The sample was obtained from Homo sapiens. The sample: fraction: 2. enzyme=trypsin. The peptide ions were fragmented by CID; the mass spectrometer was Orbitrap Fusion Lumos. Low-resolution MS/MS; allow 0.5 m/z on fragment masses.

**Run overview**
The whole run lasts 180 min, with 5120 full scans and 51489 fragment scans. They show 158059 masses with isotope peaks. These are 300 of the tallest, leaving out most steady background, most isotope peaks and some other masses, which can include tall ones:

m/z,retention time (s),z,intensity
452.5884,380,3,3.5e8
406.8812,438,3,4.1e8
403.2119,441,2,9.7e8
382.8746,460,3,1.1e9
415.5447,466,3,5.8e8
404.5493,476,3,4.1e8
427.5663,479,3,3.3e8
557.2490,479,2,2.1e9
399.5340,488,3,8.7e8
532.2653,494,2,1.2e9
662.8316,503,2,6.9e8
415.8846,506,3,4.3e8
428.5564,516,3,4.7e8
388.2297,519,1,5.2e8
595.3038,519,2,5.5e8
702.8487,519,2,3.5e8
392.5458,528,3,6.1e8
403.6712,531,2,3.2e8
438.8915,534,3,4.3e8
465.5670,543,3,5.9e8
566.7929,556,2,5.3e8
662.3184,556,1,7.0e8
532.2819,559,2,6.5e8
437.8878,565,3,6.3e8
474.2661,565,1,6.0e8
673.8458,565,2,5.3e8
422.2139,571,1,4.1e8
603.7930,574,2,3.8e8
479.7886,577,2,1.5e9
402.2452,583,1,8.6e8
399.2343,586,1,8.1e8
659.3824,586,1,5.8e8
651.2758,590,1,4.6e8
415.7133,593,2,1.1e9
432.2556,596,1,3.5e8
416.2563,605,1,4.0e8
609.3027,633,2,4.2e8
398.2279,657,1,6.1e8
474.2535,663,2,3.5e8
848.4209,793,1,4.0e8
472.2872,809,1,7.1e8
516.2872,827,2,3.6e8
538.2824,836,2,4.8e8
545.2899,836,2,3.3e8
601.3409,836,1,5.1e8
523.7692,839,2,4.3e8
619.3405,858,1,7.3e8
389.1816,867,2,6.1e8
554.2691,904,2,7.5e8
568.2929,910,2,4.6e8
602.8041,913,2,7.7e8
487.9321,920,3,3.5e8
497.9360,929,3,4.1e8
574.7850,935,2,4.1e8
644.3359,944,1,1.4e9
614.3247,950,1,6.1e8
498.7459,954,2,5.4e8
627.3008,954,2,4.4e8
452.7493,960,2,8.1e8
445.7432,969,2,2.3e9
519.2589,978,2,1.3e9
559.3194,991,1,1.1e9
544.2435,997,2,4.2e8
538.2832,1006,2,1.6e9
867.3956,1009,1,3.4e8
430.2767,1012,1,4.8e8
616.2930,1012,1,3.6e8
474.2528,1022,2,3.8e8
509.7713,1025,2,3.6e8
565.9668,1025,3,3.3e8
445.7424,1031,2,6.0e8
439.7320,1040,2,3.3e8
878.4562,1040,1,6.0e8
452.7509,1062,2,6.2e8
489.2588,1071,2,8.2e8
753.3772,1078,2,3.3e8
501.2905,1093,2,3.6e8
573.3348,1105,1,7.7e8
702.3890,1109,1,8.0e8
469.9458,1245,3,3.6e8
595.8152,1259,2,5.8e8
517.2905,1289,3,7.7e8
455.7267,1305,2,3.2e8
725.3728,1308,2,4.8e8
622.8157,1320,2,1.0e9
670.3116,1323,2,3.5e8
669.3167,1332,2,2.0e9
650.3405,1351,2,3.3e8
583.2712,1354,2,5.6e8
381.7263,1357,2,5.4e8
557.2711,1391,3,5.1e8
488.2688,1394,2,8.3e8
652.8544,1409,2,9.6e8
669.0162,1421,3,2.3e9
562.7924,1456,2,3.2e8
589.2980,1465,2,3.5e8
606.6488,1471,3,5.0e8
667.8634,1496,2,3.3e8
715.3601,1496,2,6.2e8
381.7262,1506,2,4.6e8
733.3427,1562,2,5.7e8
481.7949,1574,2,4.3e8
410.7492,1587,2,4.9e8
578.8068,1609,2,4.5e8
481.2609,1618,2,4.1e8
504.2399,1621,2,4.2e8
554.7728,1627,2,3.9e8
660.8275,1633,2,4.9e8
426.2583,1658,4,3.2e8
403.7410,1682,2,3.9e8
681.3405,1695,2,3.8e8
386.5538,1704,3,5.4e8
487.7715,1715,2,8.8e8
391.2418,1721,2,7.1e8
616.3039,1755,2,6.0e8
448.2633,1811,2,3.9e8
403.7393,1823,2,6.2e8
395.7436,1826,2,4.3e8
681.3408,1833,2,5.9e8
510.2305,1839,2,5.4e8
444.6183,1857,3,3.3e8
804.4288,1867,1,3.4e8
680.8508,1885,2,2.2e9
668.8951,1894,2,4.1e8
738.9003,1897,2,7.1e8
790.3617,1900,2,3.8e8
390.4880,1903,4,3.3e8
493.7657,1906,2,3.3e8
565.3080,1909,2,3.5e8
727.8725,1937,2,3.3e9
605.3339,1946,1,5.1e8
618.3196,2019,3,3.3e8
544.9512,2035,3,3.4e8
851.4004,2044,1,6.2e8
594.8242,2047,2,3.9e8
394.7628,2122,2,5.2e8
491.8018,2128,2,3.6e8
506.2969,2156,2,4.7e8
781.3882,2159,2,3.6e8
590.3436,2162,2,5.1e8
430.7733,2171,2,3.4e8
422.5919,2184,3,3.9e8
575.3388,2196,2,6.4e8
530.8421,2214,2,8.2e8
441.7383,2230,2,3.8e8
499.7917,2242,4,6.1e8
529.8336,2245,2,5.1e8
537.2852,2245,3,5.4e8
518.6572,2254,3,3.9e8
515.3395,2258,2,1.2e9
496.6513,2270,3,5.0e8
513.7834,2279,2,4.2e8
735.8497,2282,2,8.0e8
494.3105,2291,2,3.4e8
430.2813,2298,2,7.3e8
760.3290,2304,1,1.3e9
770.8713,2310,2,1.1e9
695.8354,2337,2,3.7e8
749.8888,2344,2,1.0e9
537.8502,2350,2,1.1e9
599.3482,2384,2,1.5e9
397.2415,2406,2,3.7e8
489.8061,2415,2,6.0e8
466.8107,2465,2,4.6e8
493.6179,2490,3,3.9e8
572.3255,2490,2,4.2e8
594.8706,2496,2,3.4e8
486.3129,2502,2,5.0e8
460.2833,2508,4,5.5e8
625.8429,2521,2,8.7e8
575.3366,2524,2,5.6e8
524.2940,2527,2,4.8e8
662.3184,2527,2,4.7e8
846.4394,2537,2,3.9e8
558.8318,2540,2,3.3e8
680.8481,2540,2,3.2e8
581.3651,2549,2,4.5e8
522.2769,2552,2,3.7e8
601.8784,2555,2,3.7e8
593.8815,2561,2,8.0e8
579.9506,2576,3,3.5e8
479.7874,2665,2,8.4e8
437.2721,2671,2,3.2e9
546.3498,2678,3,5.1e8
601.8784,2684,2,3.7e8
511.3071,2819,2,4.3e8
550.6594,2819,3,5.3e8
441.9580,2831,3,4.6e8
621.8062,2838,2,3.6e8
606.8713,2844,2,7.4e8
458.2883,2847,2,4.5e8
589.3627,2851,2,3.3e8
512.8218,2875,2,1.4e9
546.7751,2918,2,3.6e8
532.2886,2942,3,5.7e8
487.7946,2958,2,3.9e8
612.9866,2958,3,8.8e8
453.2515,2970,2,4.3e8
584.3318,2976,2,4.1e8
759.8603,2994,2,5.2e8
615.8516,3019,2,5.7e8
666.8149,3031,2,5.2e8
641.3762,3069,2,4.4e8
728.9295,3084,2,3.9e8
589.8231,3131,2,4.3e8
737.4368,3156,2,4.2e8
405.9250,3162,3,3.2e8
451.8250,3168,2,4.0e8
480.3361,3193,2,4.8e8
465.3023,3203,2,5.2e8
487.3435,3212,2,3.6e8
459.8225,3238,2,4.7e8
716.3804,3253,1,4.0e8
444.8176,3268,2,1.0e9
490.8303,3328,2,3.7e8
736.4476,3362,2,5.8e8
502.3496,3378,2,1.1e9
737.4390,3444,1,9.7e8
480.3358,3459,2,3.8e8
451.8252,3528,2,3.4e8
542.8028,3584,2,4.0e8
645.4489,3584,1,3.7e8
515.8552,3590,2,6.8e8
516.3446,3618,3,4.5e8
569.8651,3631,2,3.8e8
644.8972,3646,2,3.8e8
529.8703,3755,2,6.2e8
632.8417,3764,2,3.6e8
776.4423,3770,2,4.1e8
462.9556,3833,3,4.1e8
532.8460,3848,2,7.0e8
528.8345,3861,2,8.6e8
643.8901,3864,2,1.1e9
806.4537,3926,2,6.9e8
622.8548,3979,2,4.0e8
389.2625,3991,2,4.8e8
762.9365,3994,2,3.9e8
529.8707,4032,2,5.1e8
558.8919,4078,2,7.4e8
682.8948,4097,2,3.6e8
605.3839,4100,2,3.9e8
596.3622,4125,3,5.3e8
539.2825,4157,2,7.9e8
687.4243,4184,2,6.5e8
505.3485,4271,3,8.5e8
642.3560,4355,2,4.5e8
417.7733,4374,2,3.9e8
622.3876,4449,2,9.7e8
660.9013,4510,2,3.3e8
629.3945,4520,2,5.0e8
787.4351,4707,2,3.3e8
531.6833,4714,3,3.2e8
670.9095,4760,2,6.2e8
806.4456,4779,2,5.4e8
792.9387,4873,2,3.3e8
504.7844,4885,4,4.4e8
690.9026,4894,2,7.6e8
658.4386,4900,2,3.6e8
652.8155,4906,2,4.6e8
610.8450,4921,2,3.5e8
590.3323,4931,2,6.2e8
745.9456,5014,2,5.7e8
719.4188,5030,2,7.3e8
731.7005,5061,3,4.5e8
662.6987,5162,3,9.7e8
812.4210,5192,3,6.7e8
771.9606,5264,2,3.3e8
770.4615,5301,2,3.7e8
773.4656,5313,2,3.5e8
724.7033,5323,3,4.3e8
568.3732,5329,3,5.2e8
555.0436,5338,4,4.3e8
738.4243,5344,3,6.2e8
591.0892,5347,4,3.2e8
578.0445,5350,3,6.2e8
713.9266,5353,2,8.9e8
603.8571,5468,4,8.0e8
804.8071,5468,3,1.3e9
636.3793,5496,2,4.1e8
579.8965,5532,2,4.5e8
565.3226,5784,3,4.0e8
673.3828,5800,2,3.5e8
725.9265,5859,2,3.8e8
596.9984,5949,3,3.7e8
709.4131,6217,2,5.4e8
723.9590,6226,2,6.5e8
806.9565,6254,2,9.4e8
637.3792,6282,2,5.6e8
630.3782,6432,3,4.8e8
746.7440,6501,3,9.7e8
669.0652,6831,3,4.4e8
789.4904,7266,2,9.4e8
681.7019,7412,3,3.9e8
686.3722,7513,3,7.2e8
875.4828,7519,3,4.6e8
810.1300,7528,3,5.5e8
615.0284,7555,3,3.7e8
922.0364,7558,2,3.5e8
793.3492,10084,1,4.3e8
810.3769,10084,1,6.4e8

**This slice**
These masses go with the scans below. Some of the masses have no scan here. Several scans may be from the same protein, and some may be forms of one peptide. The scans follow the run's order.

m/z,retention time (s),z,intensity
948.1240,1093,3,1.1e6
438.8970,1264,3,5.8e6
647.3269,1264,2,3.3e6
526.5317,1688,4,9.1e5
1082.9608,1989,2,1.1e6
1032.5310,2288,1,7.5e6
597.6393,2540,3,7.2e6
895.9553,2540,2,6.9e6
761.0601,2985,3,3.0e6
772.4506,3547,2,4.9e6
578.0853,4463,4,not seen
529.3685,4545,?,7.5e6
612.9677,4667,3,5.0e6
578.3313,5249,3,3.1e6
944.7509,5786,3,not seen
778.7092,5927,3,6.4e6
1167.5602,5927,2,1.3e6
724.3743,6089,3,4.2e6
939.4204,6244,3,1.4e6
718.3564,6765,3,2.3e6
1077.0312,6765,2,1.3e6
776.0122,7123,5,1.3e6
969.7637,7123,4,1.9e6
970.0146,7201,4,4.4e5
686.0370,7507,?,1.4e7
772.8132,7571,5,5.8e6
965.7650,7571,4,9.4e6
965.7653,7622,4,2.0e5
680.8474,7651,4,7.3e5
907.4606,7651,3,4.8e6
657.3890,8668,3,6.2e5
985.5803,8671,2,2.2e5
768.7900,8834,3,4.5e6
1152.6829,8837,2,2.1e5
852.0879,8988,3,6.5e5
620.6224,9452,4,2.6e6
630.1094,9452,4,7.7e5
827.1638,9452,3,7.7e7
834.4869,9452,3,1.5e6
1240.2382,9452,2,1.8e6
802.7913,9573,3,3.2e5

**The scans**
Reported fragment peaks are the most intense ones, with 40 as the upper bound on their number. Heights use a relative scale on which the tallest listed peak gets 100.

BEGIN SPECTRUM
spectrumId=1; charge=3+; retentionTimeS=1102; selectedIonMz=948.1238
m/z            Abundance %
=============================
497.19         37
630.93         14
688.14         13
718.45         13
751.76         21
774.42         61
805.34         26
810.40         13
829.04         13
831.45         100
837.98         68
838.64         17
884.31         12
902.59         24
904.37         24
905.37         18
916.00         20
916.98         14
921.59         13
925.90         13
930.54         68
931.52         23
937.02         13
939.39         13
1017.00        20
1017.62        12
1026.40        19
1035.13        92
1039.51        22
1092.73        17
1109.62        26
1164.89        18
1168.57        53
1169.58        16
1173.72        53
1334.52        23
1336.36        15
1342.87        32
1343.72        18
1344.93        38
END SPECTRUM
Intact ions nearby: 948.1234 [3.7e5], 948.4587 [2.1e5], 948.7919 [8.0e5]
Possible peptides:
  [+229.1629]-GNEEDK[+229.1629]ENQGDETQGQQPPQR, 99%
Source protein: Y-box-binding protein 1 (YBX1, P67809)
Marked peaks:
497.19  y4
630.93  b7^2+
688.14  b8^2+
751.76  b9^2+
774.42  b5
810.40  y7
829.04  b11-18^2+
837.98  b11^2+
902.59  b12^2+
1017.00  b14^2+
1035.13  y16^2+
1039.51  y9
1092.73  y17^2+
1109.62  b16^2+
1168.57  y10
1169.58  y10 isotope
1173.72  b17^2+
1334.52  b20^2+

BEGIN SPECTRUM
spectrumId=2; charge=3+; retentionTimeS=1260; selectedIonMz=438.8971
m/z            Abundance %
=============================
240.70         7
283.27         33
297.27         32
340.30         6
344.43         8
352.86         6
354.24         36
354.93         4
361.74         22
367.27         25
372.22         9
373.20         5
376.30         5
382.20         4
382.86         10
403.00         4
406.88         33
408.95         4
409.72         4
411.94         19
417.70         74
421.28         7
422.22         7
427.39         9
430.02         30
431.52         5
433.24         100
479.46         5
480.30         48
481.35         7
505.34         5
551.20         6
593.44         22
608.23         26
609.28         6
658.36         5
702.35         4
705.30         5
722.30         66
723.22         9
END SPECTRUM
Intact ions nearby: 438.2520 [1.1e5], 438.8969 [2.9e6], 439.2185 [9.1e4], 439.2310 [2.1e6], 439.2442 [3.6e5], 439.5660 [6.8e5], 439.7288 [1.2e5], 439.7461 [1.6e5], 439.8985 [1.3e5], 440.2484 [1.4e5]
Possible peptides:
  [+229.1629]-HLLNGDNM[+15.9949]R, 99%
Source protein: Presequence protease, mitochondrial (PITRM1, Q5JRX3)
Marked peaks:
240.70  b2^2+
297.27  b3^2+
354.24  b4^2+
361.74  y6^2+
367.27  b1
382.86  b5^2+
433.24  precursor-18^3+
480.30  b2
481.35  b2 isotope
551.20  y4
593.44  b3
608.23  y5
609.28  y5 isotope
705.30  y6-17
722.30  y6
723.22  y6 isotope

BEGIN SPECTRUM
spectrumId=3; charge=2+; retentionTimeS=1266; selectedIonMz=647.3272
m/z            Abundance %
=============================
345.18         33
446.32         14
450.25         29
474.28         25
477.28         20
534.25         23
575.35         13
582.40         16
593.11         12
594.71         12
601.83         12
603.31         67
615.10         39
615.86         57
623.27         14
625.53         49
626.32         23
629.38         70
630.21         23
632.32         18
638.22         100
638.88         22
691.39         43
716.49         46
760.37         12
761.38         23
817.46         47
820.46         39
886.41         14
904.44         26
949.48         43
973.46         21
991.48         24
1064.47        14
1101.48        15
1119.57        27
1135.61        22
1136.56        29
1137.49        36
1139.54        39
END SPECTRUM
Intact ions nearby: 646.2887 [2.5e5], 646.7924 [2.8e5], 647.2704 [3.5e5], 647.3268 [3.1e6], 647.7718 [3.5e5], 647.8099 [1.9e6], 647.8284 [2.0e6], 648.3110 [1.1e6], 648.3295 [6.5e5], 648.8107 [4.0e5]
Possible peptides:
  [+229.1629]-DEELTSSQR, 99%
Source protein: Membrane-bound glycerophospholipid O-acyltransferase 2 (MBOAT2, Q6ZWT7)
Marked peaks:
345.18  b1
446.32  a2
474.28  b2
477.28  y4
575.35  a3
603.31  b3
638.22  precursor-18^2+
691.39  y6
716.49  b4
817.46  b5
820.46  y7
886.41  b6-18
904.44  b6
949.48  y8
973.46  b7-18
991.48  b7
1101.48  b8-18
1119.57  b8

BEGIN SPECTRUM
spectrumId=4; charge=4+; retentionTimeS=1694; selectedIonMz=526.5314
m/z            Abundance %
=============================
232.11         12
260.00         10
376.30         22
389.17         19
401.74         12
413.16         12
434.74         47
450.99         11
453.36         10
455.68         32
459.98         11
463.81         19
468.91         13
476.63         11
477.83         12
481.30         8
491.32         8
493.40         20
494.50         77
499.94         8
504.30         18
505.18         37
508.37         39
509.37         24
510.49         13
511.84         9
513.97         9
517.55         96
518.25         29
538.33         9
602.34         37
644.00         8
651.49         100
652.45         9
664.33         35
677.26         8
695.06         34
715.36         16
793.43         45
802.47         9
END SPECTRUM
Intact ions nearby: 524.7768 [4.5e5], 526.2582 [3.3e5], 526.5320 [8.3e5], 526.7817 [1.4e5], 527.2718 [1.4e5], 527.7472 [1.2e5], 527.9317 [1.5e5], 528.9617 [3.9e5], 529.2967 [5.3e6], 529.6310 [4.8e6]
Possible peptides:
  [+229.1629]-DEQLSPEEEEK[+229.1629]RR, 80%
Source protein: Fos-related antigen 2 (FOSL2, P15408), if the peptide is right
Marked peaks:
434.74  y8^3+
463.81  y9^3+
538.33  y6^2+
602.34  b3
644.00  b9^2+ or b12^3+
651.49  y8^2+
695.06  y9^2+
715.36  b4
802.47  b5

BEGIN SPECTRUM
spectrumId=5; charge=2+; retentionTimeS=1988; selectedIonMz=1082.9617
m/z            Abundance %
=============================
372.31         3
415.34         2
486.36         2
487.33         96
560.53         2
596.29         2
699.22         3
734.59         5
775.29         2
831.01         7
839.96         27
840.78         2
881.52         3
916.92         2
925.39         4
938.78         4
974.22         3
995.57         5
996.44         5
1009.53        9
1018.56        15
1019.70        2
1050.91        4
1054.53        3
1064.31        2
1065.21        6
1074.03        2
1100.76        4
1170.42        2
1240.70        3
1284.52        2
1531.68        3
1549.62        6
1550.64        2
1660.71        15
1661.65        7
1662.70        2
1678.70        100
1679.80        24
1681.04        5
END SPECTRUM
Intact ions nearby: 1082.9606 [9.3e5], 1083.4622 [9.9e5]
Possible peptides:
  [+229.1629]-AADPPAENSSAPEAEQGGAE, carrying a calcium ion in place of two protons (+37.947 Da) at an undetermined site, 40%
Source protein: Y-box-binding protein 1 (YBX1, P67809), if the peptide is right
Marked peaks:
372.31  b2
487.33  b3
699.22  y7
734.59  b6-18
881.52  b7
925.39  y9
995.57  b8
1054.53  a9
1074.03  precursor-18^2+
1170.42  y12
1240.70  b11
1284.52  y13
1660.71  y17-18
1678.70  y17
1679.80  y17 isotope

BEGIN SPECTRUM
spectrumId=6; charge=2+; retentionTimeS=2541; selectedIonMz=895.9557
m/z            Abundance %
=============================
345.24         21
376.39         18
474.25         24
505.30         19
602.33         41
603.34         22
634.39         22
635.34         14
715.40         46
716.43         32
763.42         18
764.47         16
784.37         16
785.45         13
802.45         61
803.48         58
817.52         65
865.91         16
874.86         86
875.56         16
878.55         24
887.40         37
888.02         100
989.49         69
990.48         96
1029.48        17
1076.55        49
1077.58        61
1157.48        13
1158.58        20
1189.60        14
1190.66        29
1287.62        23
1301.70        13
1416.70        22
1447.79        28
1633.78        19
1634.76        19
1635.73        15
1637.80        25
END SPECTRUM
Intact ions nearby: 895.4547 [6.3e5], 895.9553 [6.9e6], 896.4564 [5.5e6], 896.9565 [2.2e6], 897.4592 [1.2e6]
Possible peptides:
  [+229.1629]-DEQLSPEEEEK[+229.1629], 99%
Source protein: Fos-related antigen 2 (FOSL2, P15408)
Marked peaks:
345.24  b1
376.39  y1
474.25  b2
505.30  y2
602.33  b3
634.39  y3
715.40  b4
763.42  y4
784.37  b5-18
802.45  b5
887.40  precursor-18^2+
989.49  y6
1076.55  y7
1157.48  b8
1189.60  y8

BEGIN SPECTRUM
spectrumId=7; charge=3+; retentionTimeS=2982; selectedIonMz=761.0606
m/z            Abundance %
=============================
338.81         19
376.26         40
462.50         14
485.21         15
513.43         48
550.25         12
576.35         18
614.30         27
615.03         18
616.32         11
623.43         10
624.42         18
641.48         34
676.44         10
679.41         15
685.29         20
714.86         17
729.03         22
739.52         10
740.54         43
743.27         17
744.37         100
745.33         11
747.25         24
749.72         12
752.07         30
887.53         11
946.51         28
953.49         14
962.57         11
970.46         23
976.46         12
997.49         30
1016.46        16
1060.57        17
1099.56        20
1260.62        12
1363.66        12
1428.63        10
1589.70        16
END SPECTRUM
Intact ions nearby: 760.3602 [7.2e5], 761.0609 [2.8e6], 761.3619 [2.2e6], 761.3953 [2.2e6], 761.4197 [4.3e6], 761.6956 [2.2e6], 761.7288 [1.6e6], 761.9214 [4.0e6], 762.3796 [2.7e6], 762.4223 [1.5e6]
Possible peptides:
  [+229.1629]-EEQQPEEEEALVQHK[+229.1629], 99%
Source protein: WD repeat-containing protein 91 (WDR91, A4D1P6)
Marked peaks:
376.26  y1
513.43  y2
550.25  b7^2+ or y12-18^3+
615.03  b8^2+
616.32  b3
623.43  y3-18
624.42  y3-17
641.48  y3
679.41  b9^2+
714.86  b10^2+
740.54  y4
744.37  b4
745.33  b4 isotope
953.49  b14^2+ or b6-17
970.46  b6
1099.56  b7
1428.63  b10

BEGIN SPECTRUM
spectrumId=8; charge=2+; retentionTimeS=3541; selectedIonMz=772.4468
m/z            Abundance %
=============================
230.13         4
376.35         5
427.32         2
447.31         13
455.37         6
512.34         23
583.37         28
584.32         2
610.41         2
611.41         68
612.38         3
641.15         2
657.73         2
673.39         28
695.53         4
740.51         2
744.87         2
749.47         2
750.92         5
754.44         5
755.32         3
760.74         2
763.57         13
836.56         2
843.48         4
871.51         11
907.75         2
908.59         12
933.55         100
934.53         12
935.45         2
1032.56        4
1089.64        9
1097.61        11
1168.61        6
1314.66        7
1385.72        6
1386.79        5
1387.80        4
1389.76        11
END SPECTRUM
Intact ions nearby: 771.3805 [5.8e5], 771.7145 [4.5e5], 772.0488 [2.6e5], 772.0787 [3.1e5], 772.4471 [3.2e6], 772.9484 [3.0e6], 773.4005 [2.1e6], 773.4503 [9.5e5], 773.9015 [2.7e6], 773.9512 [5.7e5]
Possible peptides:
  [+229.1629]-PQGVPYPEAK[+229.1629], 99%
Source protein: Heat shock protein 105 kDa (HSPH1, Q92598)
Marked peaks:
376.35  y1
427.32  a2
447.31  y2
455.37  b2
512.34  b3
583.37  a4
611.41  b4
612.38  b4 isotope
673.39  y4
763.57  precursor-18^2+
836.56  y5
843.48  a6
871.51  b6
933.55  y6
934.53  y6 isotope
1032.56  y7
1089.64  y8
1097.61  b8
1168.61  b9

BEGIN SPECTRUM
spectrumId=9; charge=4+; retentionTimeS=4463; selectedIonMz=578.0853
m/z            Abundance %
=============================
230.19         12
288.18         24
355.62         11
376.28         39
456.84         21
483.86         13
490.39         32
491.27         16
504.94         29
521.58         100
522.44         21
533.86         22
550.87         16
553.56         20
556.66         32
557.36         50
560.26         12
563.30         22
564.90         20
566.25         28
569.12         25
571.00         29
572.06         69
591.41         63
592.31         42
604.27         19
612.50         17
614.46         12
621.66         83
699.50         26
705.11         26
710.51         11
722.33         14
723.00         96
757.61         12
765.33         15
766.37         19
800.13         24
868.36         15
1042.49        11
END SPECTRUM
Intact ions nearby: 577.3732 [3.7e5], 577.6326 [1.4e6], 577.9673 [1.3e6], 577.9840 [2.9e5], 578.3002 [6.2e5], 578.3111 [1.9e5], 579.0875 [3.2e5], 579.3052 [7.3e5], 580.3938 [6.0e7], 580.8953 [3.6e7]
Possible peptides: unassigned

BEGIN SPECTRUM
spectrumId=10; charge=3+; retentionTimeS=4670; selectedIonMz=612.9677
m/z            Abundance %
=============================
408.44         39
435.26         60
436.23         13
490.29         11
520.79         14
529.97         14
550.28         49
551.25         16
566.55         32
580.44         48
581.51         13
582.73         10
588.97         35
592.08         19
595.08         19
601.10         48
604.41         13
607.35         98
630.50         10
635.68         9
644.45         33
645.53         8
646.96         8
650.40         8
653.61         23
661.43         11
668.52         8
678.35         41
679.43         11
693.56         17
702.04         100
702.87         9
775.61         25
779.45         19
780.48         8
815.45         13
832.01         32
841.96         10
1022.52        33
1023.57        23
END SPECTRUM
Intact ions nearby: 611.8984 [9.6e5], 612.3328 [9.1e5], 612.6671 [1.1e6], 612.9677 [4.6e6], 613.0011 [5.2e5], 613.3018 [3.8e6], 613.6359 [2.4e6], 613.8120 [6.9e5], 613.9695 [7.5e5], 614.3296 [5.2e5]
Possible peptides:
  [+229.1629]-FIC[+57.0215]EQDHQN[+0.9840]FLR, 99%
Source protein: Heat shock protein 105 kDa (HSPH1, Q92598)
Marked peaks:
408.44  y6^2+
435.26  y3
436.23  y3 isotope
490.29  b2
520.79  y8-18^2+
529.97  y8^2+
550.28  y4
551.25  y4 isotope
580.44  b7^2+
607.35  precursor-18^3+
644.45  b8^2+
650.40  b3
678.35  y5
679.43  y5 isotope
702.04  b9^2+
775.61  b10^2+
779.45  b4
780.48  b4 isotope
815.45  y6
832.01  b11^2+
1022.52  b6
1023.57  b6 isotope

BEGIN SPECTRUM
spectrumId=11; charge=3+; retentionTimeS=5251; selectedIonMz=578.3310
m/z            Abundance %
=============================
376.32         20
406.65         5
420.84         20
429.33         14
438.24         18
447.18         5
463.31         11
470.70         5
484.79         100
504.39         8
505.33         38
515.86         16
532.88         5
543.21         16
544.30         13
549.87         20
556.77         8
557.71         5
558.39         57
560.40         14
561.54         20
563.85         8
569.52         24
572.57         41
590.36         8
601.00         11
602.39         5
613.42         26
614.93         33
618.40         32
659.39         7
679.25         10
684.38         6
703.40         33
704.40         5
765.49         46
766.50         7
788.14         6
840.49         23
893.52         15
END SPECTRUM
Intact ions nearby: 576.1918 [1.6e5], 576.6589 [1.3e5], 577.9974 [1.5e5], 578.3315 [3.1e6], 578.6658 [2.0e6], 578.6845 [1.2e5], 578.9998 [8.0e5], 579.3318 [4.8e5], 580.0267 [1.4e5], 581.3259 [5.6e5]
Possible peptides:
  [+229.1629]-SC[+57.0215]LLHQFIEK[+229.1629], 99%
Source protein: Ras-related protein Rab-4A (RAB4A, P20338)
Marked peaks:
376.32  y1
420.84  b5^2+
438.24  y5-18^2+
447.18  y5^2+
484.79  b6^2+
505.33  y2
515.86  y6^2+
558.39  b7^2+
590.36  b3
614.93  b8^2+
618.40  y3
679.25  b9^2+
703.40  b4
704.40  b4 isotope
765.49  y4
766.50  y4 isotope
840.49  b5
893.52  y5

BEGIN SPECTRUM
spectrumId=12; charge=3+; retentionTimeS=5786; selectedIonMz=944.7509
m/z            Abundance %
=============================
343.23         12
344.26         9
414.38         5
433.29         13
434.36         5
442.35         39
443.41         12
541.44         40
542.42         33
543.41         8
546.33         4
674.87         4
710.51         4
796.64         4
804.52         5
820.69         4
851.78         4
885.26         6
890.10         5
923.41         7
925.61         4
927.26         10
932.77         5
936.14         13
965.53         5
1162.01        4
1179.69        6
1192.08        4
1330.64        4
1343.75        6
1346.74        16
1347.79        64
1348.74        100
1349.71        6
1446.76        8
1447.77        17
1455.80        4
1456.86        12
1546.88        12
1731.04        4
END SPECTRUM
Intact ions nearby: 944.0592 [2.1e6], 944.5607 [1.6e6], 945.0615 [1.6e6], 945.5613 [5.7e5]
Possible peptides:
  [+229.1629]-ALEEDEEM[+15.9949]WFNEDEEEEGK[+229.1629], 90%
Source protein: Serine/threonine-protein phosphatase 4 regulatory subunit 3B (PPP4R3B, Q5MIZ7)
Marked peaks:
414.38  b2
433.29  y2
434.36  y2 isotope

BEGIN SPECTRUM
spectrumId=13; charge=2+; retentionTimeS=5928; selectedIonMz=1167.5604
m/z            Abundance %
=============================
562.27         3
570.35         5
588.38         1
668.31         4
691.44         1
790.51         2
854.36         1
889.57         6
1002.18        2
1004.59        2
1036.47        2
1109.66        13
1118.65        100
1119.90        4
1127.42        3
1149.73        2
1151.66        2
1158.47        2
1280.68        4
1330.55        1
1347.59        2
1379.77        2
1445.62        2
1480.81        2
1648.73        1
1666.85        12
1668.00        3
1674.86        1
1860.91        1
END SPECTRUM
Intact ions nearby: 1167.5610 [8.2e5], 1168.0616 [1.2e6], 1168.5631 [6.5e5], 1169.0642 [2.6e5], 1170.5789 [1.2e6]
Possible peptides:
  [+229.1629]-S[+79.9663]VGDGETVEFDVVEGEK[+229.1629], 95%
Source protein: Y-box-binding protein 1 (YBX1, P67809) (or a close relative)
Marked peaks:
562.27  y3
570.35  b4-98
668.31  b4
691.44  y4
790.51  y5
854.36  b6
889.57  y6
1004.59  y7
1036.47  b8-18
1118.65  precursor-98^2+
1151.66  y8
1280.68  y9
1330.55  b10
1347.59  b11-98
1379.77  y10
1445.62  b11
1480.81  y11
1666.85  y13
1668.00  y13 isotope
1674.86  b14-98
1860.91  b16-98

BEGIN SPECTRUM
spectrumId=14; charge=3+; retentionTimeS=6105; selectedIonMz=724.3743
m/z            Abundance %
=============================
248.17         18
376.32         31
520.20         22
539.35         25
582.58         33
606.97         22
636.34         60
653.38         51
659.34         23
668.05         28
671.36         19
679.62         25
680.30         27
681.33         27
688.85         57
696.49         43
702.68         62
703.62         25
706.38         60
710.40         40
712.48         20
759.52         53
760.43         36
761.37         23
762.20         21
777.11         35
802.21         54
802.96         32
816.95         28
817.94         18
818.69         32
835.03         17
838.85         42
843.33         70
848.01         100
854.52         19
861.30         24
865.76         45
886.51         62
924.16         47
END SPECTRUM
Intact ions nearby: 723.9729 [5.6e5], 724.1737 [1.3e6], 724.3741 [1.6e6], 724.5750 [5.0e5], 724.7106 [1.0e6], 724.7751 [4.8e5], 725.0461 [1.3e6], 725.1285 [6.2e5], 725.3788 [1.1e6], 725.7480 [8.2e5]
Possible peptides:
  [+229.1629]-DLISHDEMFSDIYK[+229.1629], 98%
Source protein: Translationally-controlled tumor protein (TPT1, P13693)
Marked peaks:
376.32  y1
520.20  b7^2+
539.35  y2
659.34  b9^2+
688.85  y9^2+
702.68  b10^2+
816.95  b12^2+
854.52  y5

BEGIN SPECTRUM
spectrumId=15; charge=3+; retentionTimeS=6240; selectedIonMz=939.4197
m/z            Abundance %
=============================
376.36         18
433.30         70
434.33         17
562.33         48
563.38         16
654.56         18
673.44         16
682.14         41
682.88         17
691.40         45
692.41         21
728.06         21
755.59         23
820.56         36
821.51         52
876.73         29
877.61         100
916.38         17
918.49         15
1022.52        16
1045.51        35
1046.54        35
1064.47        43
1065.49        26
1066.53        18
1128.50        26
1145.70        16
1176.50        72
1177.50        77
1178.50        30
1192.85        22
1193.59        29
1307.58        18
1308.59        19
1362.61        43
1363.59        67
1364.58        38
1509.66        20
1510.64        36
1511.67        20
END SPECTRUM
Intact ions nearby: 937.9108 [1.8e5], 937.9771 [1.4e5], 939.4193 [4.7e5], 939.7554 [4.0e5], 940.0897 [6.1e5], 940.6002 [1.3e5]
Possible peptides:
  [+229.1629]-ALEEDEEMWFNEDEEEEGK[+229.1629], 99%
Source protein: Serine/threonine-protein phosphatase 4 regulatory subunit 3B (PPP4R3B, Q5MIZ7)
Marked peaks:
376.36  y1
433.30  y2
434.33  y2 isotope
562.33  y3
563.38  y3 isotope
654.56  y9^2+
682.14  b9^2+
691.40  y4
692.41  y4 isotope
728.06  y10^2+
755.59  b10^2+
820.56  y5
876.73  b12^2+
916.38  b6
1045.51  b7
1064.47  y7
1065.49  y7 isotope
1176.50  b8
1192.85  b17^2+ or y17-18^2+
1193.59  y8
1307.58  y9
1362.61  b9
1509.66  b10

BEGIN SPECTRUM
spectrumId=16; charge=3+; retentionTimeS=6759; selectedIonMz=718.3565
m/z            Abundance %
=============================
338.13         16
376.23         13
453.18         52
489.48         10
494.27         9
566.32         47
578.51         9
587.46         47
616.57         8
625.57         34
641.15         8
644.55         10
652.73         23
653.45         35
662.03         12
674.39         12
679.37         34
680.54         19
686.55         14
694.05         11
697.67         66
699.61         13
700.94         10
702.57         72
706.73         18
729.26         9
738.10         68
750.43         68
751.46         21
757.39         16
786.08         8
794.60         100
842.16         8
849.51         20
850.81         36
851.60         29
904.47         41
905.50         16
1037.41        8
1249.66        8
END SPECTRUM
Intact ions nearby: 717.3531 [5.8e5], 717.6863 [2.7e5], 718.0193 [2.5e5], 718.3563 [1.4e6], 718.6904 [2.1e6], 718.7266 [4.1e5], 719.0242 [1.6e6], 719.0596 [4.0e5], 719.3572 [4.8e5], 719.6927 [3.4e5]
Possible peptides:
  [+229.1629]-IGENM[+15.9949]NPDGMVALLDYR, 99%
Source protein: Translationally-controlled tumor protein (TPT1, P13693)
Marked peaks:
338.13  y2
453.18  y3
566.32  y4
578.51  b9-18^2+
587.46  b9^2+
616.57  y11-18^2+
625.57  y11^2+
652.73  b10^2+
679.37  y5
680.54  y5 isotope
702.57  b11^2+
738.10  b12^2+
750.43  y6
751.46  y6 isotope
794.60  b13^2+
842.16  b14-18^2+
849.51  y7
850.81  b14^2+
904.47  b6
905.50  b6 isotope
1037.41  y9
1249.66  y11

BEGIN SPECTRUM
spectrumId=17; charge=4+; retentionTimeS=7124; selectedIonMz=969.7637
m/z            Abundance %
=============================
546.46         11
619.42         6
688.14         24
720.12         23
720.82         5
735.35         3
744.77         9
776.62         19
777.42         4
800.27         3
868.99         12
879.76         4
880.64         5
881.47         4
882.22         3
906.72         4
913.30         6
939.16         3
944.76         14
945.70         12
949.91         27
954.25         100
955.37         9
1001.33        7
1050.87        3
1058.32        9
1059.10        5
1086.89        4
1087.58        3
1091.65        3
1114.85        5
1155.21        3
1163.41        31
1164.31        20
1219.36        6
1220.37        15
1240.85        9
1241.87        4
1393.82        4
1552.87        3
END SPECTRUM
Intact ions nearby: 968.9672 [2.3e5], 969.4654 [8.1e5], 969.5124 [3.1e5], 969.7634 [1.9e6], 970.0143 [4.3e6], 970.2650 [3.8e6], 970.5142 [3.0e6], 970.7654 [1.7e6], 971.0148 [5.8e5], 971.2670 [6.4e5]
Possible peptides:
  [+229.1629]-K[+229.1629]LM[+15.9949]SSNSTDLPLNIEC[+57.0215]FMNDK[+229.1629]DVSGK[+229.1629], 90%
Source protein: Heat shock protein 105 kDa (HSPH1, Q92598)
Marked peaks:
546.46  y6^2+
619.42  y4
720.12  b9^2+
776.62  b10^2+
944.76  y12^2+
1001.33  y13^2+
1058.32  y14^2+
1091.65  y6
1114.85  y15^2+
1163.41  y16^2+

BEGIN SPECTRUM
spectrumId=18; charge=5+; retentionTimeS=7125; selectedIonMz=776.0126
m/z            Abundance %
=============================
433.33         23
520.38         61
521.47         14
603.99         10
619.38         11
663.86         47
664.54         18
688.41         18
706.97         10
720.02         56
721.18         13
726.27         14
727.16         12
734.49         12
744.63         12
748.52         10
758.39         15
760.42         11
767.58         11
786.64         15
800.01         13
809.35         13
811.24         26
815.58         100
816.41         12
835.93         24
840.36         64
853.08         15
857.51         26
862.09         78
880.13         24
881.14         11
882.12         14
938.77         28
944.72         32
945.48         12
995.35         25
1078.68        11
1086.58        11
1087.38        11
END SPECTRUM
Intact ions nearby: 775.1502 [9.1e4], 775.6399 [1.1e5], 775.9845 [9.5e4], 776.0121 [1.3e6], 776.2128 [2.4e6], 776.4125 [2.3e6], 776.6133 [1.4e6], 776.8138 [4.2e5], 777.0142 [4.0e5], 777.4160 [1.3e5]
The same neutral mass as scan 17, at another charge and at about the same time. The peaks in common include that scan's b9^2+, y4 and y12^2+.
Possible peptides:
  [+229.1629]-K[+229.1629]LM[+15.9949]SSNSTDLPLNIEC[+57.0215]FMNDK[+229.1629]DVSGK[+229.1629], 90%
Source protein: Heat shock protein 105 kDa (HSPH1, Q92598)
Marked peaks:
433.33  y2
520.38  y3
521.47  y3 isotope
603.99  y7^2+
619.38  y4
720.02  b9^2+
734.49  y5
800.01  y10^2+
938.77  b13^2+
944.72  y12^2+
995.35  b14^2+

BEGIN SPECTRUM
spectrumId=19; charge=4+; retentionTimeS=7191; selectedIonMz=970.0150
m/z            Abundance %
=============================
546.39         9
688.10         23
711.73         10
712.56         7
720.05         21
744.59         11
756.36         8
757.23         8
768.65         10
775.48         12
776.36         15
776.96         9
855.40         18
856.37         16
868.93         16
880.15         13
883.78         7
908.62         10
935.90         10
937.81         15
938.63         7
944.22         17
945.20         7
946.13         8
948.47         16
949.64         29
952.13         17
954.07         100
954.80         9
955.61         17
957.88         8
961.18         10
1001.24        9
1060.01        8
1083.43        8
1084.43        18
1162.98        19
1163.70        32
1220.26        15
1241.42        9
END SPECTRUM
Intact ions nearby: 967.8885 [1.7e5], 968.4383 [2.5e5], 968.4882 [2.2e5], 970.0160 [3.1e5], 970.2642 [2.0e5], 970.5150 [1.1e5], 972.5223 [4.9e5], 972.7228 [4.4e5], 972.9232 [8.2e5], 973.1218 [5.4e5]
Possible peptides:
  [+229.1629]-K[+229.1629]LM[+15.9949]SSNSTDLPLNIEC[+57.0215]FMNDK[+229.1629]DVSGK[+229.1629] via the M+1 peak, 85%
Source protein: Heat shock protein 105 kDa (HSPH1, Q92598)
Marked peaks:
546.39  y6^2+
720.05  b9^2+
1001.24  y13^2+
1162.98  y16^2+

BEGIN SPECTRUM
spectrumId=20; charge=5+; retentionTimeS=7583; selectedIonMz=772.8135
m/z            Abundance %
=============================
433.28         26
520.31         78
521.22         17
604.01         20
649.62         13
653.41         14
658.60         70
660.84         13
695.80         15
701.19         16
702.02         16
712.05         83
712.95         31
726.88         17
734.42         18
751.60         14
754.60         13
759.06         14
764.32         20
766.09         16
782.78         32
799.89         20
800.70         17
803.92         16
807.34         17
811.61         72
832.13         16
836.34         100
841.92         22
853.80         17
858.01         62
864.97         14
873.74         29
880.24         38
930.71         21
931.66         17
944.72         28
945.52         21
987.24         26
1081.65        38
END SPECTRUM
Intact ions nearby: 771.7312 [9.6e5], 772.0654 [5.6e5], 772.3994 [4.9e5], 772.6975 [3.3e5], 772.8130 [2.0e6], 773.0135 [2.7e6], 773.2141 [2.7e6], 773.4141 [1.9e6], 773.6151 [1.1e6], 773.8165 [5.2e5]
Against scan 18, this peptide measures about 16.00 Da lighter. Shared peaks include scan 18's y2, y3, y5, y10^2+ and y12^2+. Moved by the same mass, divided by the ion's charge: that scan's b9^2+ to 712.05, b13^2+ to 930.71, b14^2+ to 987.24.
Possible peptides:
  [+229.1629]-K[+229.1629]LMSSNSTDLPLNIEC[+57.0215]FMNDK[+229.1629]DVSGK[+229.1629], 99%
Source protein: Heat shock protein 105 kDa (HSPH1, Q92598)
Marked peaks:
433.28  y2
520.31  y3
521.22  y3 isotope
604.01  b7^2+ or y7^2+
660.84  y8^2+
712.05  b9^2+
734.42  y5
799.89  y10^2+
873.74  b12^2+
880.24  y11^2+
930.71  b13^2+
944.72  y12^2+
987.24  b14^2+
1081.65  b22^3+

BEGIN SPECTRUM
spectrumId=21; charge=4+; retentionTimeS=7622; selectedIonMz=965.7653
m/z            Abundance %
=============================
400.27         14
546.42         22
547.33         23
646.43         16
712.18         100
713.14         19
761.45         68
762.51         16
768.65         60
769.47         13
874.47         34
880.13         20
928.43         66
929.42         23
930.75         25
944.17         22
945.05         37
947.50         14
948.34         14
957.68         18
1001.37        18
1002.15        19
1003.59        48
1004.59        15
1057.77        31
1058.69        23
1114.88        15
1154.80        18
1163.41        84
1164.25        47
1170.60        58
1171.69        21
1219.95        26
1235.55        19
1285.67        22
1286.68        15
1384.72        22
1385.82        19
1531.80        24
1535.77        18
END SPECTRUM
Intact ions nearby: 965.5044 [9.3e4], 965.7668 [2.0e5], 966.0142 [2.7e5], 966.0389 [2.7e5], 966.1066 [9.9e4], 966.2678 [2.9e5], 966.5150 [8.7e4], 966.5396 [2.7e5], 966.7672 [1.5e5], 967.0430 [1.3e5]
The same neutral mass as scan 20, at another charge. The peaks in common include that scan's b9^2+, b13^2+ and y11^2+.
Possible peptides:
  [+229.1629]-K[+229.1629]LMSSNSTDLPLNIEC[+57.0215]FMNDK[+229.1629]DVSGK[+229.1629], 90%
Source protein: Heat shock protein 105 kDa (HSPH1, Q92598)
Marked peaks:
546.42  y6^2+
712.18  b9^2+
768.65  b10^2+
880.13  y11^2+
930.75  b13^2+
1001.37  y13^2+
1057.77  y14^2+
1114.88  y15^2+
1163.41  y16^2+
1219.95  y17^2+
1535.77  b10

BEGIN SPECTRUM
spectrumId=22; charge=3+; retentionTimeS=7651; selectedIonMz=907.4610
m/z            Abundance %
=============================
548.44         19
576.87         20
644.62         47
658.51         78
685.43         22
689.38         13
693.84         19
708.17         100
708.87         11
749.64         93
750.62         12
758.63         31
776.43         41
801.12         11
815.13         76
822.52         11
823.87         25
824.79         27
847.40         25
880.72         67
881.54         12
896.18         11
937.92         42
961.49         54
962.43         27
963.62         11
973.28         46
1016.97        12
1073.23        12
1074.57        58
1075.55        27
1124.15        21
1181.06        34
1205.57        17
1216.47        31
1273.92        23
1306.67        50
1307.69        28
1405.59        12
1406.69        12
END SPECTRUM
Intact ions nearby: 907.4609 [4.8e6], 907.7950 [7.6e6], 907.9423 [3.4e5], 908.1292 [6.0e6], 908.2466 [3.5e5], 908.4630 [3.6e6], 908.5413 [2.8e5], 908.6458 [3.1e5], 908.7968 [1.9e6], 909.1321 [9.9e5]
Possible peptides:
  [+229.1629]-VDLQHLC[+57.0215]GYVTMLNASSQLADR, 99%
Source protein: Protein FAM91A1 (FAM91A1, Q658Y4)
Marked peaks:
548.44  b7^2+
576.87  b8^2+
658.51  b9^2+
685.43  b4
689.38  y6
708.17  b10^2+
749.64  b11-18^2+
758.63  b11^2+
776.43  y7
815.13  b12-18^2+
822.52  b5
823.87  b12^2+
847.40  y8
880.72  b13^2+
937.92  b14^2+
961.49  y9
962.43  y9 isotope
973.28  b15^2+
1016.97  b16^2+
1074.57  y10
1075.55  y10 isotope
1124.15  b18^2+
1181.06  b19^2+
1205.57  y11
1216.47  b20^2+
1273.92  b21^2+
1306.67  y12
1307.69  y12 isotope
1405.59  y13
1406.69  y13 isotope

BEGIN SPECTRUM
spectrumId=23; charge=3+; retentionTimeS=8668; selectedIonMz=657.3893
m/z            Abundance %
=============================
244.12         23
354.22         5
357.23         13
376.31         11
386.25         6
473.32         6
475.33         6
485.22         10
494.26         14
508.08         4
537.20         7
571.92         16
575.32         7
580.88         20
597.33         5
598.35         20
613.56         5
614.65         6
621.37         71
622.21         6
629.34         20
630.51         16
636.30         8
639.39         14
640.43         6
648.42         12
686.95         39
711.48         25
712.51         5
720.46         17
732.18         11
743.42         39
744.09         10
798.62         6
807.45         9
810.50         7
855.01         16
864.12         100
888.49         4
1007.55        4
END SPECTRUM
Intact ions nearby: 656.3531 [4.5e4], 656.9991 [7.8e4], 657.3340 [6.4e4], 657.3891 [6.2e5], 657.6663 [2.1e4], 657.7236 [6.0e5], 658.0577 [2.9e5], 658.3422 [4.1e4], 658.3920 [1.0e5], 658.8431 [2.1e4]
Possible peptides:
  [+229.1629]-ITYLPAGQSVLLQLPQ, 99%
Source protein: Prohibitin 1 (PHB1, P35232)
Marked peaks:
244.12  y2
357.23  y3
473.32  b7^2+
485.22  y4
571.92  b9-18^2+
580.88  b9^2+
598.35  y5
621.37  b10-18^2+
686.95  b11^2+
711.48  y6
712.51  y6 isotope
720.46  b4
743.42  b12^2+
798.62  b13-18^2+
807.45  b13^2+
810.50  y7
855.01  b14-18^2+
864.12  b14^2+
888.49  b6
1007.55  y9-18

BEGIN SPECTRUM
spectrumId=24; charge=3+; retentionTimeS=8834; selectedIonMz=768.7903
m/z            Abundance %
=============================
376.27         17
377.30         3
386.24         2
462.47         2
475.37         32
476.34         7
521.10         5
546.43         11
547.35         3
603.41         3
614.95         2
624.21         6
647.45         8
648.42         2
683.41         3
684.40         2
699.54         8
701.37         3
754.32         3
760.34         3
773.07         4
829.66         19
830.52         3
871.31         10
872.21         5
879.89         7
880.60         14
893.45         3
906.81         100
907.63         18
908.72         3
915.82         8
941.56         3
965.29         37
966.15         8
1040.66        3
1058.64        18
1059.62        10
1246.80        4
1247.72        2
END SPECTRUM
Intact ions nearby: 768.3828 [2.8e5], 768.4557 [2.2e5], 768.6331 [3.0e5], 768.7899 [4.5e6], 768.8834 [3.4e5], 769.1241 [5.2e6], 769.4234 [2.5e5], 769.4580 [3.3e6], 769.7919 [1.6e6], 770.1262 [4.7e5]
Possible peptides:
  [+229.1629]-TVNQVTSVPELFLTAVK[+229.1629], 99%
Source protein: Presequence protease, mitochondrial (PITRM1, Q5JRX3)
Marked peaks:
376.27  y1
377.30  y1 isotope
475.37  y2
476.34  y2 isotope
546.43  y3
547.35  y3 isotope
614.95  y9-18^2+
624.21  y9^2+
647.45  y4
648.42  y4 isotope
699.54  b11^2+
773.07  b12^2+
829.66  b13^2+
871.31  b14-18^2+
906.81  b15-18^2+
907.63  y6
908.72  y6 isotope
941.56  b7-18
965.29  b16^2+
1040.66  b8-18
1058.64  b8
1059.62  b8 isotope
1246.80  y9
1247.72  y9 isotope

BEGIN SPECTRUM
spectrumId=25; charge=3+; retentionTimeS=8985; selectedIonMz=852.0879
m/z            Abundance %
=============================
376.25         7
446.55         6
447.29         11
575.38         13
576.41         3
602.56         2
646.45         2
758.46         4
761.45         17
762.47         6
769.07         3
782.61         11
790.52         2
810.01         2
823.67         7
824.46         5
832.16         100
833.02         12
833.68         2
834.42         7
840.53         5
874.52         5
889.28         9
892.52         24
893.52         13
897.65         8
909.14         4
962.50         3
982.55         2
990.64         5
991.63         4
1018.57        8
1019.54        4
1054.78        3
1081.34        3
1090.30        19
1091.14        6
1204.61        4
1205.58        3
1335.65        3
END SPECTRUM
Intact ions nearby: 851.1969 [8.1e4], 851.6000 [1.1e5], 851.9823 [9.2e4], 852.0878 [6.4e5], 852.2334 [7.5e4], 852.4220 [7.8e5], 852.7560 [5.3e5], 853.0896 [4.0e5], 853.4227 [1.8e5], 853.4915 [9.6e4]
Possible peptides:
  [+229.1629]-SVNEVMEWMNNVMN[+0.9840]AQAK[+229.1629], 98%
Source protein: Heat shock protein 105 kDa (HSPH1, Q92598)
Marked peaks:
376.25  y1
447.29  y2
575.38  y3
576.41  y3 isotope
646.45  y4
758.46  b5
761.45  y5
762.47  y5 isotope
769.07  y11^2+
782.61  b11^2+
832.16  b12^2+
833.68  y12^2+
874.52  y6-18
892.52  y6
893.52  y6 isotope
897.65  b13^2+
1018.57  b7
1019.54  b7 isotope
1090.30  b17^2+
1204.61  b8
1205.58  b8 isotope
1335.65  b9

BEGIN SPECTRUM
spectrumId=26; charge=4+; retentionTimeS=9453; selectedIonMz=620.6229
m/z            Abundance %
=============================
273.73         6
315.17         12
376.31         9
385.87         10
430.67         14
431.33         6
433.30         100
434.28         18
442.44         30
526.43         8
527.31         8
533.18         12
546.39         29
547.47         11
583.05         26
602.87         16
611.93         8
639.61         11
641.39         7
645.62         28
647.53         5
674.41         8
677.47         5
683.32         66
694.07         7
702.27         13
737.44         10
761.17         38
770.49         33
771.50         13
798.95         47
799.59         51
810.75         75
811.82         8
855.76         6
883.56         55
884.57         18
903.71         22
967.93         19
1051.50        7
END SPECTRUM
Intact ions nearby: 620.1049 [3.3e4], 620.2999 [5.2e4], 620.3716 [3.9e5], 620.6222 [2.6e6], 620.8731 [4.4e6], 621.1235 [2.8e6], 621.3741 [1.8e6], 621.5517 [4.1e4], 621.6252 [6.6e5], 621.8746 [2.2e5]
Possible peptides:
  [+229.1629]-VVNVELPIEANLVWQLGK[+229.1629], 99%
Source protein: Heat shock protein 105 kDa (HSPH1, Q92598)
Marked peaks:
273.73  y3^2+
376.31  y1
385.87  b5^2+
433.30  y2
434.28  y2 isotope
442.44  b6^2+
546.39  y3
547.47  y3 isotope
602.87  b9-18^2+
611.93  b9^2+
641.39  b4
647.53  b10^2+
674.41  y4
694.07  y10^2+
761.17  b12^2+
770.49  b5
771.50  b5 isotope
798.95  y12^2+
810.75  b13^2+
855.76  y13^2+
883.56  b6
884.57  b6 isotope
903.71  b14^2+
967.93  b15^2+

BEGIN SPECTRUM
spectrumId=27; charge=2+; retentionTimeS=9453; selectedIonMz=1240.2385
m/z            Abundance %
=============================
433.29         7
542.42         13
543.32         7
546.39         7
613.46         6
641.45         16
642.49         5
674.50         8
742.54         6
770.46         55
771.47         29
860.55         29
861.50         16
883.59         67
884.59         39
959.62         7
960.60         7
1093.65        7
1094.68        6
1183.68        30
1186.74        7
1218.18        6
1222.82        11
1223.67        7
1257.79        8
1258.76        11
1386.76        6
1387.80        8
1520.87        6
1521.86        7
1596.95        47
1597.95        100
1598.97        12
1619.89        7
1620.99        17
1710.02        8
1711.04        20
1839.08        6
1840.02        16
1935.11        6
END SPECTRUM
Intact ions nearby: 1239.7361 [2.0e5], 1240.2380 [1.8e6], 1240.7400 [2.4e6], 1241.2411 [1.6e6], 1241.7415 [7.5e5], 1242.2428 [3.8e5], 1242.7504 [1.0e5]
Same neutral mass as scan 26, in a different charge state and at about the same time. The peaks in common include that scan's b4, b5, b6, y2, y3 and y4.
Possible peptides:
  [+229.1629]-VVNVELPIEANLVWQLGK[+229.1629], 99%
Source protein: Heat shock protein 105 kDa (HSPH1, Q92598)
Marked peaks:
433.29  y2
542.42  b3
546.39  y3
613.46  a4
641.45  b4
642.49  b4 isotope
674.50  y4
742.54  a5
770.46  b5
771.47  b5 isotope
860.55  y5
861.50  y5 isotope
883.59  b6
884.59  b6 isotope
959.62  y6
1093.65  b8
1186.74  y8
1222.82  b9
1223.67  b9 isotope
1257.79  y9
1386.76  y10
1520.87  b12
1521.86  b12 isotope
1596.95  y12
1619.89  b13
1710.02  y13
1839.08  y14

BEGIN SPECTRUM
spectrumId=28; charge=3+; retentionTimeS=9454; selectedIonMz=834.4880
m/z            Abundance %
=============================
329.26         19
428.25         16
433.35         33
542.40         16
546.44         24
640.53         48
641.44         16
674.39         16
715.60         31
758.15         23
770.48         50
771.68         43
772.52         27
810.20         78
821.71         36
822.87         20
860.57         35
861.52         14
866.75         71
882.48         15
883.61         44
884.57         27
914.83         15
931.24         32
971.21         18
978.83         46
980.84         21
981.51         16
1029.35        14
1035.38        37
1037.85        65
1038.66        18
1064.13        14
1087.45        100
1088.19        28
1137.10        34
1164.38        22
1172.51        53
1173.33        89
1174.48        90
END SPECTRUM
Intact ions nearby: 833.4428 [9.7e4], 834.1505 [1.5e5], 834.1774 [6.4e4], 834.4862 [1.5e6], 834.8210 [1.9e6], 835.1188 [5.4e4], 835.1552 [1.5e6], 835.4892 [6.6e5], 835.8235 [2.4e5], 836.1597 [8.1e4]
Possible peptides: unassigned

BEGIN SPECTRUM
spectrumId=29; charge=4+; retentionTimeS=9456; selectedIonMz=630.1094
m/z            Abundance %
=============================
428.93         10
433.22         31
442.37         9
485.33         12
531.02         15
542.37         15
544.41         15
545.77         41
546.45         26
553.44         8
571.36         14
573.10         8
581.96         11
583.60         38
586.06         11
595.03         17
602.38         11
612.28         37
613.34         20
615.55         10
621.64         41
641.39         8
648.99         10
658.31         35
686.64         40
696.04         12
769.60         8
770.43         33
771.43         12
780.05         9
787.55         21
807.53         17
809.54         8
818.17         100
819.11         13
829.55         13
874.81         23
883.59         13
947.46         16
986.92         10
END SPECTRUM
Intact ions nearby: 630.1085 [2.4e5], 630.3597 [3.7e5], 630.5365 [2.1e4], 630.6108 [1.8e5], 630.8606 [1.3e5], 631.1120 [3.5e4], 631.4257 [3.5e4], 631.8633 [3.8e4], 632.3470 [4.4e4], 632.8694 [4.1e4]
Possible peptides:
  [+229.1629]-VVNVELPIEANLVWQLGK[+229.1629], carrying a calcium ion in place of two protons (+37.947 Da) at an undetermined site, 40%
Source protein: Heat shock protein 105 kDa (HSPH1, Q92598), if the peptide is right
Marked peaks:
433.22  y2
542.37  b3
546.45  y3
641.39  b4
769.60  y11^2+
770.43  b5
771.43  b5 isotope
780.05  b12^2+
818.17  y12^2+
829.55  b13^2+
874.81  y13^2+
883.59  b6
986.92  b15^2+

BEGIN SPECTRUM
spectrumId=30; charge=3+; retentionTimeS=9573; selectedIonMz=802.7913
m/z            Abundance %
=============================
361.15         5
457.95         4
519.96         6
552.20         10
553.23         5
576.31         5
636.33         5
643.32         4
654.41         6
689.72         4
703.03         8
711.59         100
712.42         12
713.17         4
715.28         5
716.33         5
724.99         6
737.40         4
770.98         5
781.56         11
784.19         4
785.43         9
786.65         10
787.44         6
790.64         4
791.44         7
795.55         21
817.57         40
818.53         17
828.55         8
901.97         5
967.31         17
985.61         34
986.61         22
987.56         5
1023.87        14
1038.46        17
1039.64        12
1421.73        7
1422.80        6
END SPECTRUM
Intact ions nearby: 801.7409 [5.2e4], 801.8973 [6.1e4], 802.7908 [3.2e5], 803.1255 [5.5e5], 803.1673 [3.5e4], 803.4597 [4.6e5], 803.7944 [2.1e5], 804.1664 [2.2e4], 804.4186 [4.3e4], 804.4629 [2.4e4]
Possible peptides:
  [+229.1629]-LPLTYPAPNGDPILQLLEGR, 90%
Source protein: Protein unc-13 homolog D (UNC13D, Q70J99)
Marked peaks:
361.15  y3
519.96  y9^2+
636.33  b4-18
654.41  b4
711.59  y13^2+
715.28  y6
786.65  y15-18^2+
795.55  y15^2+
817.57  b5
818.53  b5 isotope
828.55  y7
967.31  b16^2+
985.61  b7
986.61  b7 isotope
1023.87  b17^2+ or y19-18^2+
1038.46  y9
1039.64  y9 isotope
1421.73  y13
1422.80  y13 isotope

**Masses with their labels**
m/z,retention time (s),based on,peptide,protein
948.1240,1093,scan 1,[+229.1629]-GNEEDK[+229.1629]ENQGDETQGQQPPQR,YBX1
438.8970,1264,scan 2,[+229.1629]-HLLNGDNM[+15.9949]R,PITRM1
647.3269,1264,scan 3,[+229.1629]-DEELTSSQR,MBOAT2
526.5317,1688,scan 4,[+229.1629]-DEQLSPEEEEK[+229.1629]RR (uncertain),"FOSL2, if the peptide is right"
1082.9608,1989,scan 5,"[+229.1629]-AADPPAENSSAPEAEQGGAE, carrying a calcium ion in place of two protons (+37.947 Da) at an undetermined site (only a guess)","YBX1, if the peptide is right"
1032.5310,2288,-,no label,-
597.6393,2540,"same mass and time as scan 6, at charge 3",[+229.1629]-DEQLSPEEEEK[+229.1629],FOSL2
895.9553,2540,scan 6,[+229.1629]-DEQLSPEEEEK[+229.1629],FOSL2
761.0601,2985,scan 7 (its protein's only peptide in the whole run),[+229.1629]-EEQQPEEEEALVQHK[+229.1629],WDR91 (rests on one peptide)
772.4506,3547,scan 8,[+229.1629]-PQGVPYPEAK[+229.1629],HSPH1
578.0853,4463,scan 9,no label,-
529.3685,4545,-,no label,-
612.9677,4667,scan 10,[+229.1629]-FIC[+57.0215]EQDHQN[+0.9840]FLR,HSPH1
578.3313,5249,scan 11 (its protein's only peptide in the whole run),[+229.1629]-SC[+57.0215]LLHQFIEK[+229.1629],RAB4A (rests on one peptide)
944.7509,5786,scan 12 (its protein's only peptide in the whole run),[+229.1629]-ALEEDEEM[+15.9949]WFNEDEEEEGK[+229.1629],PPP4R3B (rests on one peptide)
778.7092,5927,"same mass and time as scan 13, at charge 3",[+229.1629]-S[+79.9663]VGDGETVEFDVVEGEK[+229.1629],YBX1 (or a close relative)
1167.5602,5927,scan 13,[+229.1629]-S[+79.9663]VGDGETVEFDVVEGEK[+229.1629],YBX1 (or a close relative)
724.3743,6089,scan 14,[+229.1629]-DLISHDEMFSDIYK[+229.1629],TPT1
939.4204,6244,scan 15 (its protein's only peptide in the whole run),[+229.1629]-ALEEDEEMWFNEDEEEEGK[+229.1629],PPP4R3B (rests on one peptide)
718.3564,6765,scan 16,[+229.1629]-IGENM[+15.9949]NPDGMVALLDYR,TPT1
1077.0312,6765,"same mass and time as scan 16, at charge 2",[+229.1629]-IGENM[+15.9949]NPDGMVALLDYR,TPT1
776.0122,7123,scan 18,[+229.1629]-K[+229.1629]LM[+15.9949]SSNSTDLPLNIEC[+57.0215]FMNDK[+229.1629]DVSGK[+229.1629],HSPH1
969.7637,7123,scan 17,[+229.1629]-K[+229.1629]LM[+15.9949]SSNSTDLPLNIEC[+57.0215]FMNDK[+229.1629]DVSGK[+229.1629],HSPH1
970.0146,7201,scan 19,[+229.1629]-K[+229.1629]LM[+15.9949]SSNSTDLPLNIEC[+57.0215]FMNDK[+229.1629]DVSGK[+229.1629] via the M+1 peak,HSPH1
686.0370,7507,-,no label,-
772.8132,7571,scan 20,[+229.1629]-K[+229.1629]LMSSNSTDLPLNIEC[+57.0215]FMNDK[+229.1629]DVSGK[+229.1629],HSPH1
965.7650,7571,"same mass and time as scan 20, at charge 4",[+229.1629]-K[+229.1629]LMSSNSTDLPLNIEC[+57.0215]FMNDK[+229.1629]DVSGK[+229.1629],HSPH1
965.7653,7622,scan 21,[+229.1629]-K[+229.1629]LMSSNSTDLPLNIEC[+57.0215]FMNDK[+229.1629]DVSGK[+229.1629],HSPH1
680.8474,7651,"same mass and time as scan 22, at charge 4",[+229.1629]-VDLQHLC[+57.0215]GYVTMLNASSQLADR,FAM91A1
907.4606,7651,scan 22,[+229.1629]-VDLQHLC[+57.0215]GYVTMLNASSQLADR,FAM91A1
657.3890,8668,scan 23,[+229.1629]-ITYLPAGQSVLLQLPQ,PHB1
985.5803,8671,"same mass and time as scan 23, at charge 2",[+229.1629]-ITYLPAGQSVLLQLPQ,PHB1
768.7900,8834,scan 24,[+229.1629]-TVNQVTSVPELFLTAVK[+229.1629],PITRM1
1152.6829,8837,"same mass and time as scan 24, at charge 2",[+229.1629]-TVNQVTSVPELFLTAVK[+229.1629],PITRM1
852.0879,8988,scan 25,[+229.1629]-SVNEVMEWMNNVMN[+0.9840]AQAK[+229.1629],HSPH1
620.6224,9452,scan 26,[+229.1629]-VVNVELPIEANLVWQLGK[+229.1629],HSPH1
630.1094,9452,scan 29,"[+229.1629]-VVNVELPIEANLVWQLGK[+229.1629], carrying a calcium ion in place of two protons (+37.947 Da) at an undetermined site (only a guess)","HSPH1, if the peptide is right"
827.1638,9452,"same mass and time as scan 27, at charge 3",[+229.1629]-VVNVELPIEANLVWQLGK[+229.1629],HSPH1
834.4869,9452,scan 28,no label,-
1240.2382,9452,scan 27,[+229.1629]-VVNVELPIEANLVWQLGK[+229.1629],HSPH1
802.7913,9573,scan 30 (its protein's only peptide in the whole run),[+229.1629]-LPLTYPAPNGDPILQLLEGR,UNC13D (rests on one peptide)

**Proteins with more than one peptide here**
- Scans 1 and 13: 2 peptides of Y-box-binding protein 1 (YBX1, P67809). These scans cover residues 102-118 and 259-279 of its 324 residues. 1 of the peptides could also come from a close relative. Scan 5 may belong here too.
- Scans 2 and 24: 2 peptides of Presequence protease, mitochondrial (PITRM1, Q5JRX3). These scans cover residues 50-66 and 771-779 of its 1037 residues.
- Scans 8, 10, 17, 18, 19, 20, 21, 25, 26 and 27: 5 peptides of Heat shock protein 105 kDa (HSPH1, Q92598). These scans cover residues 275-300, 449-458, 591-608, 656-667 and 754-771 of its 858 residues. Scan 29 may belong here too.
- Scans 14 and 16: 2 peptides of Translationally-controlled tumor protein (TPT1, P13693). These scans cover residues 6-19 and 136-152 of its 172 residues.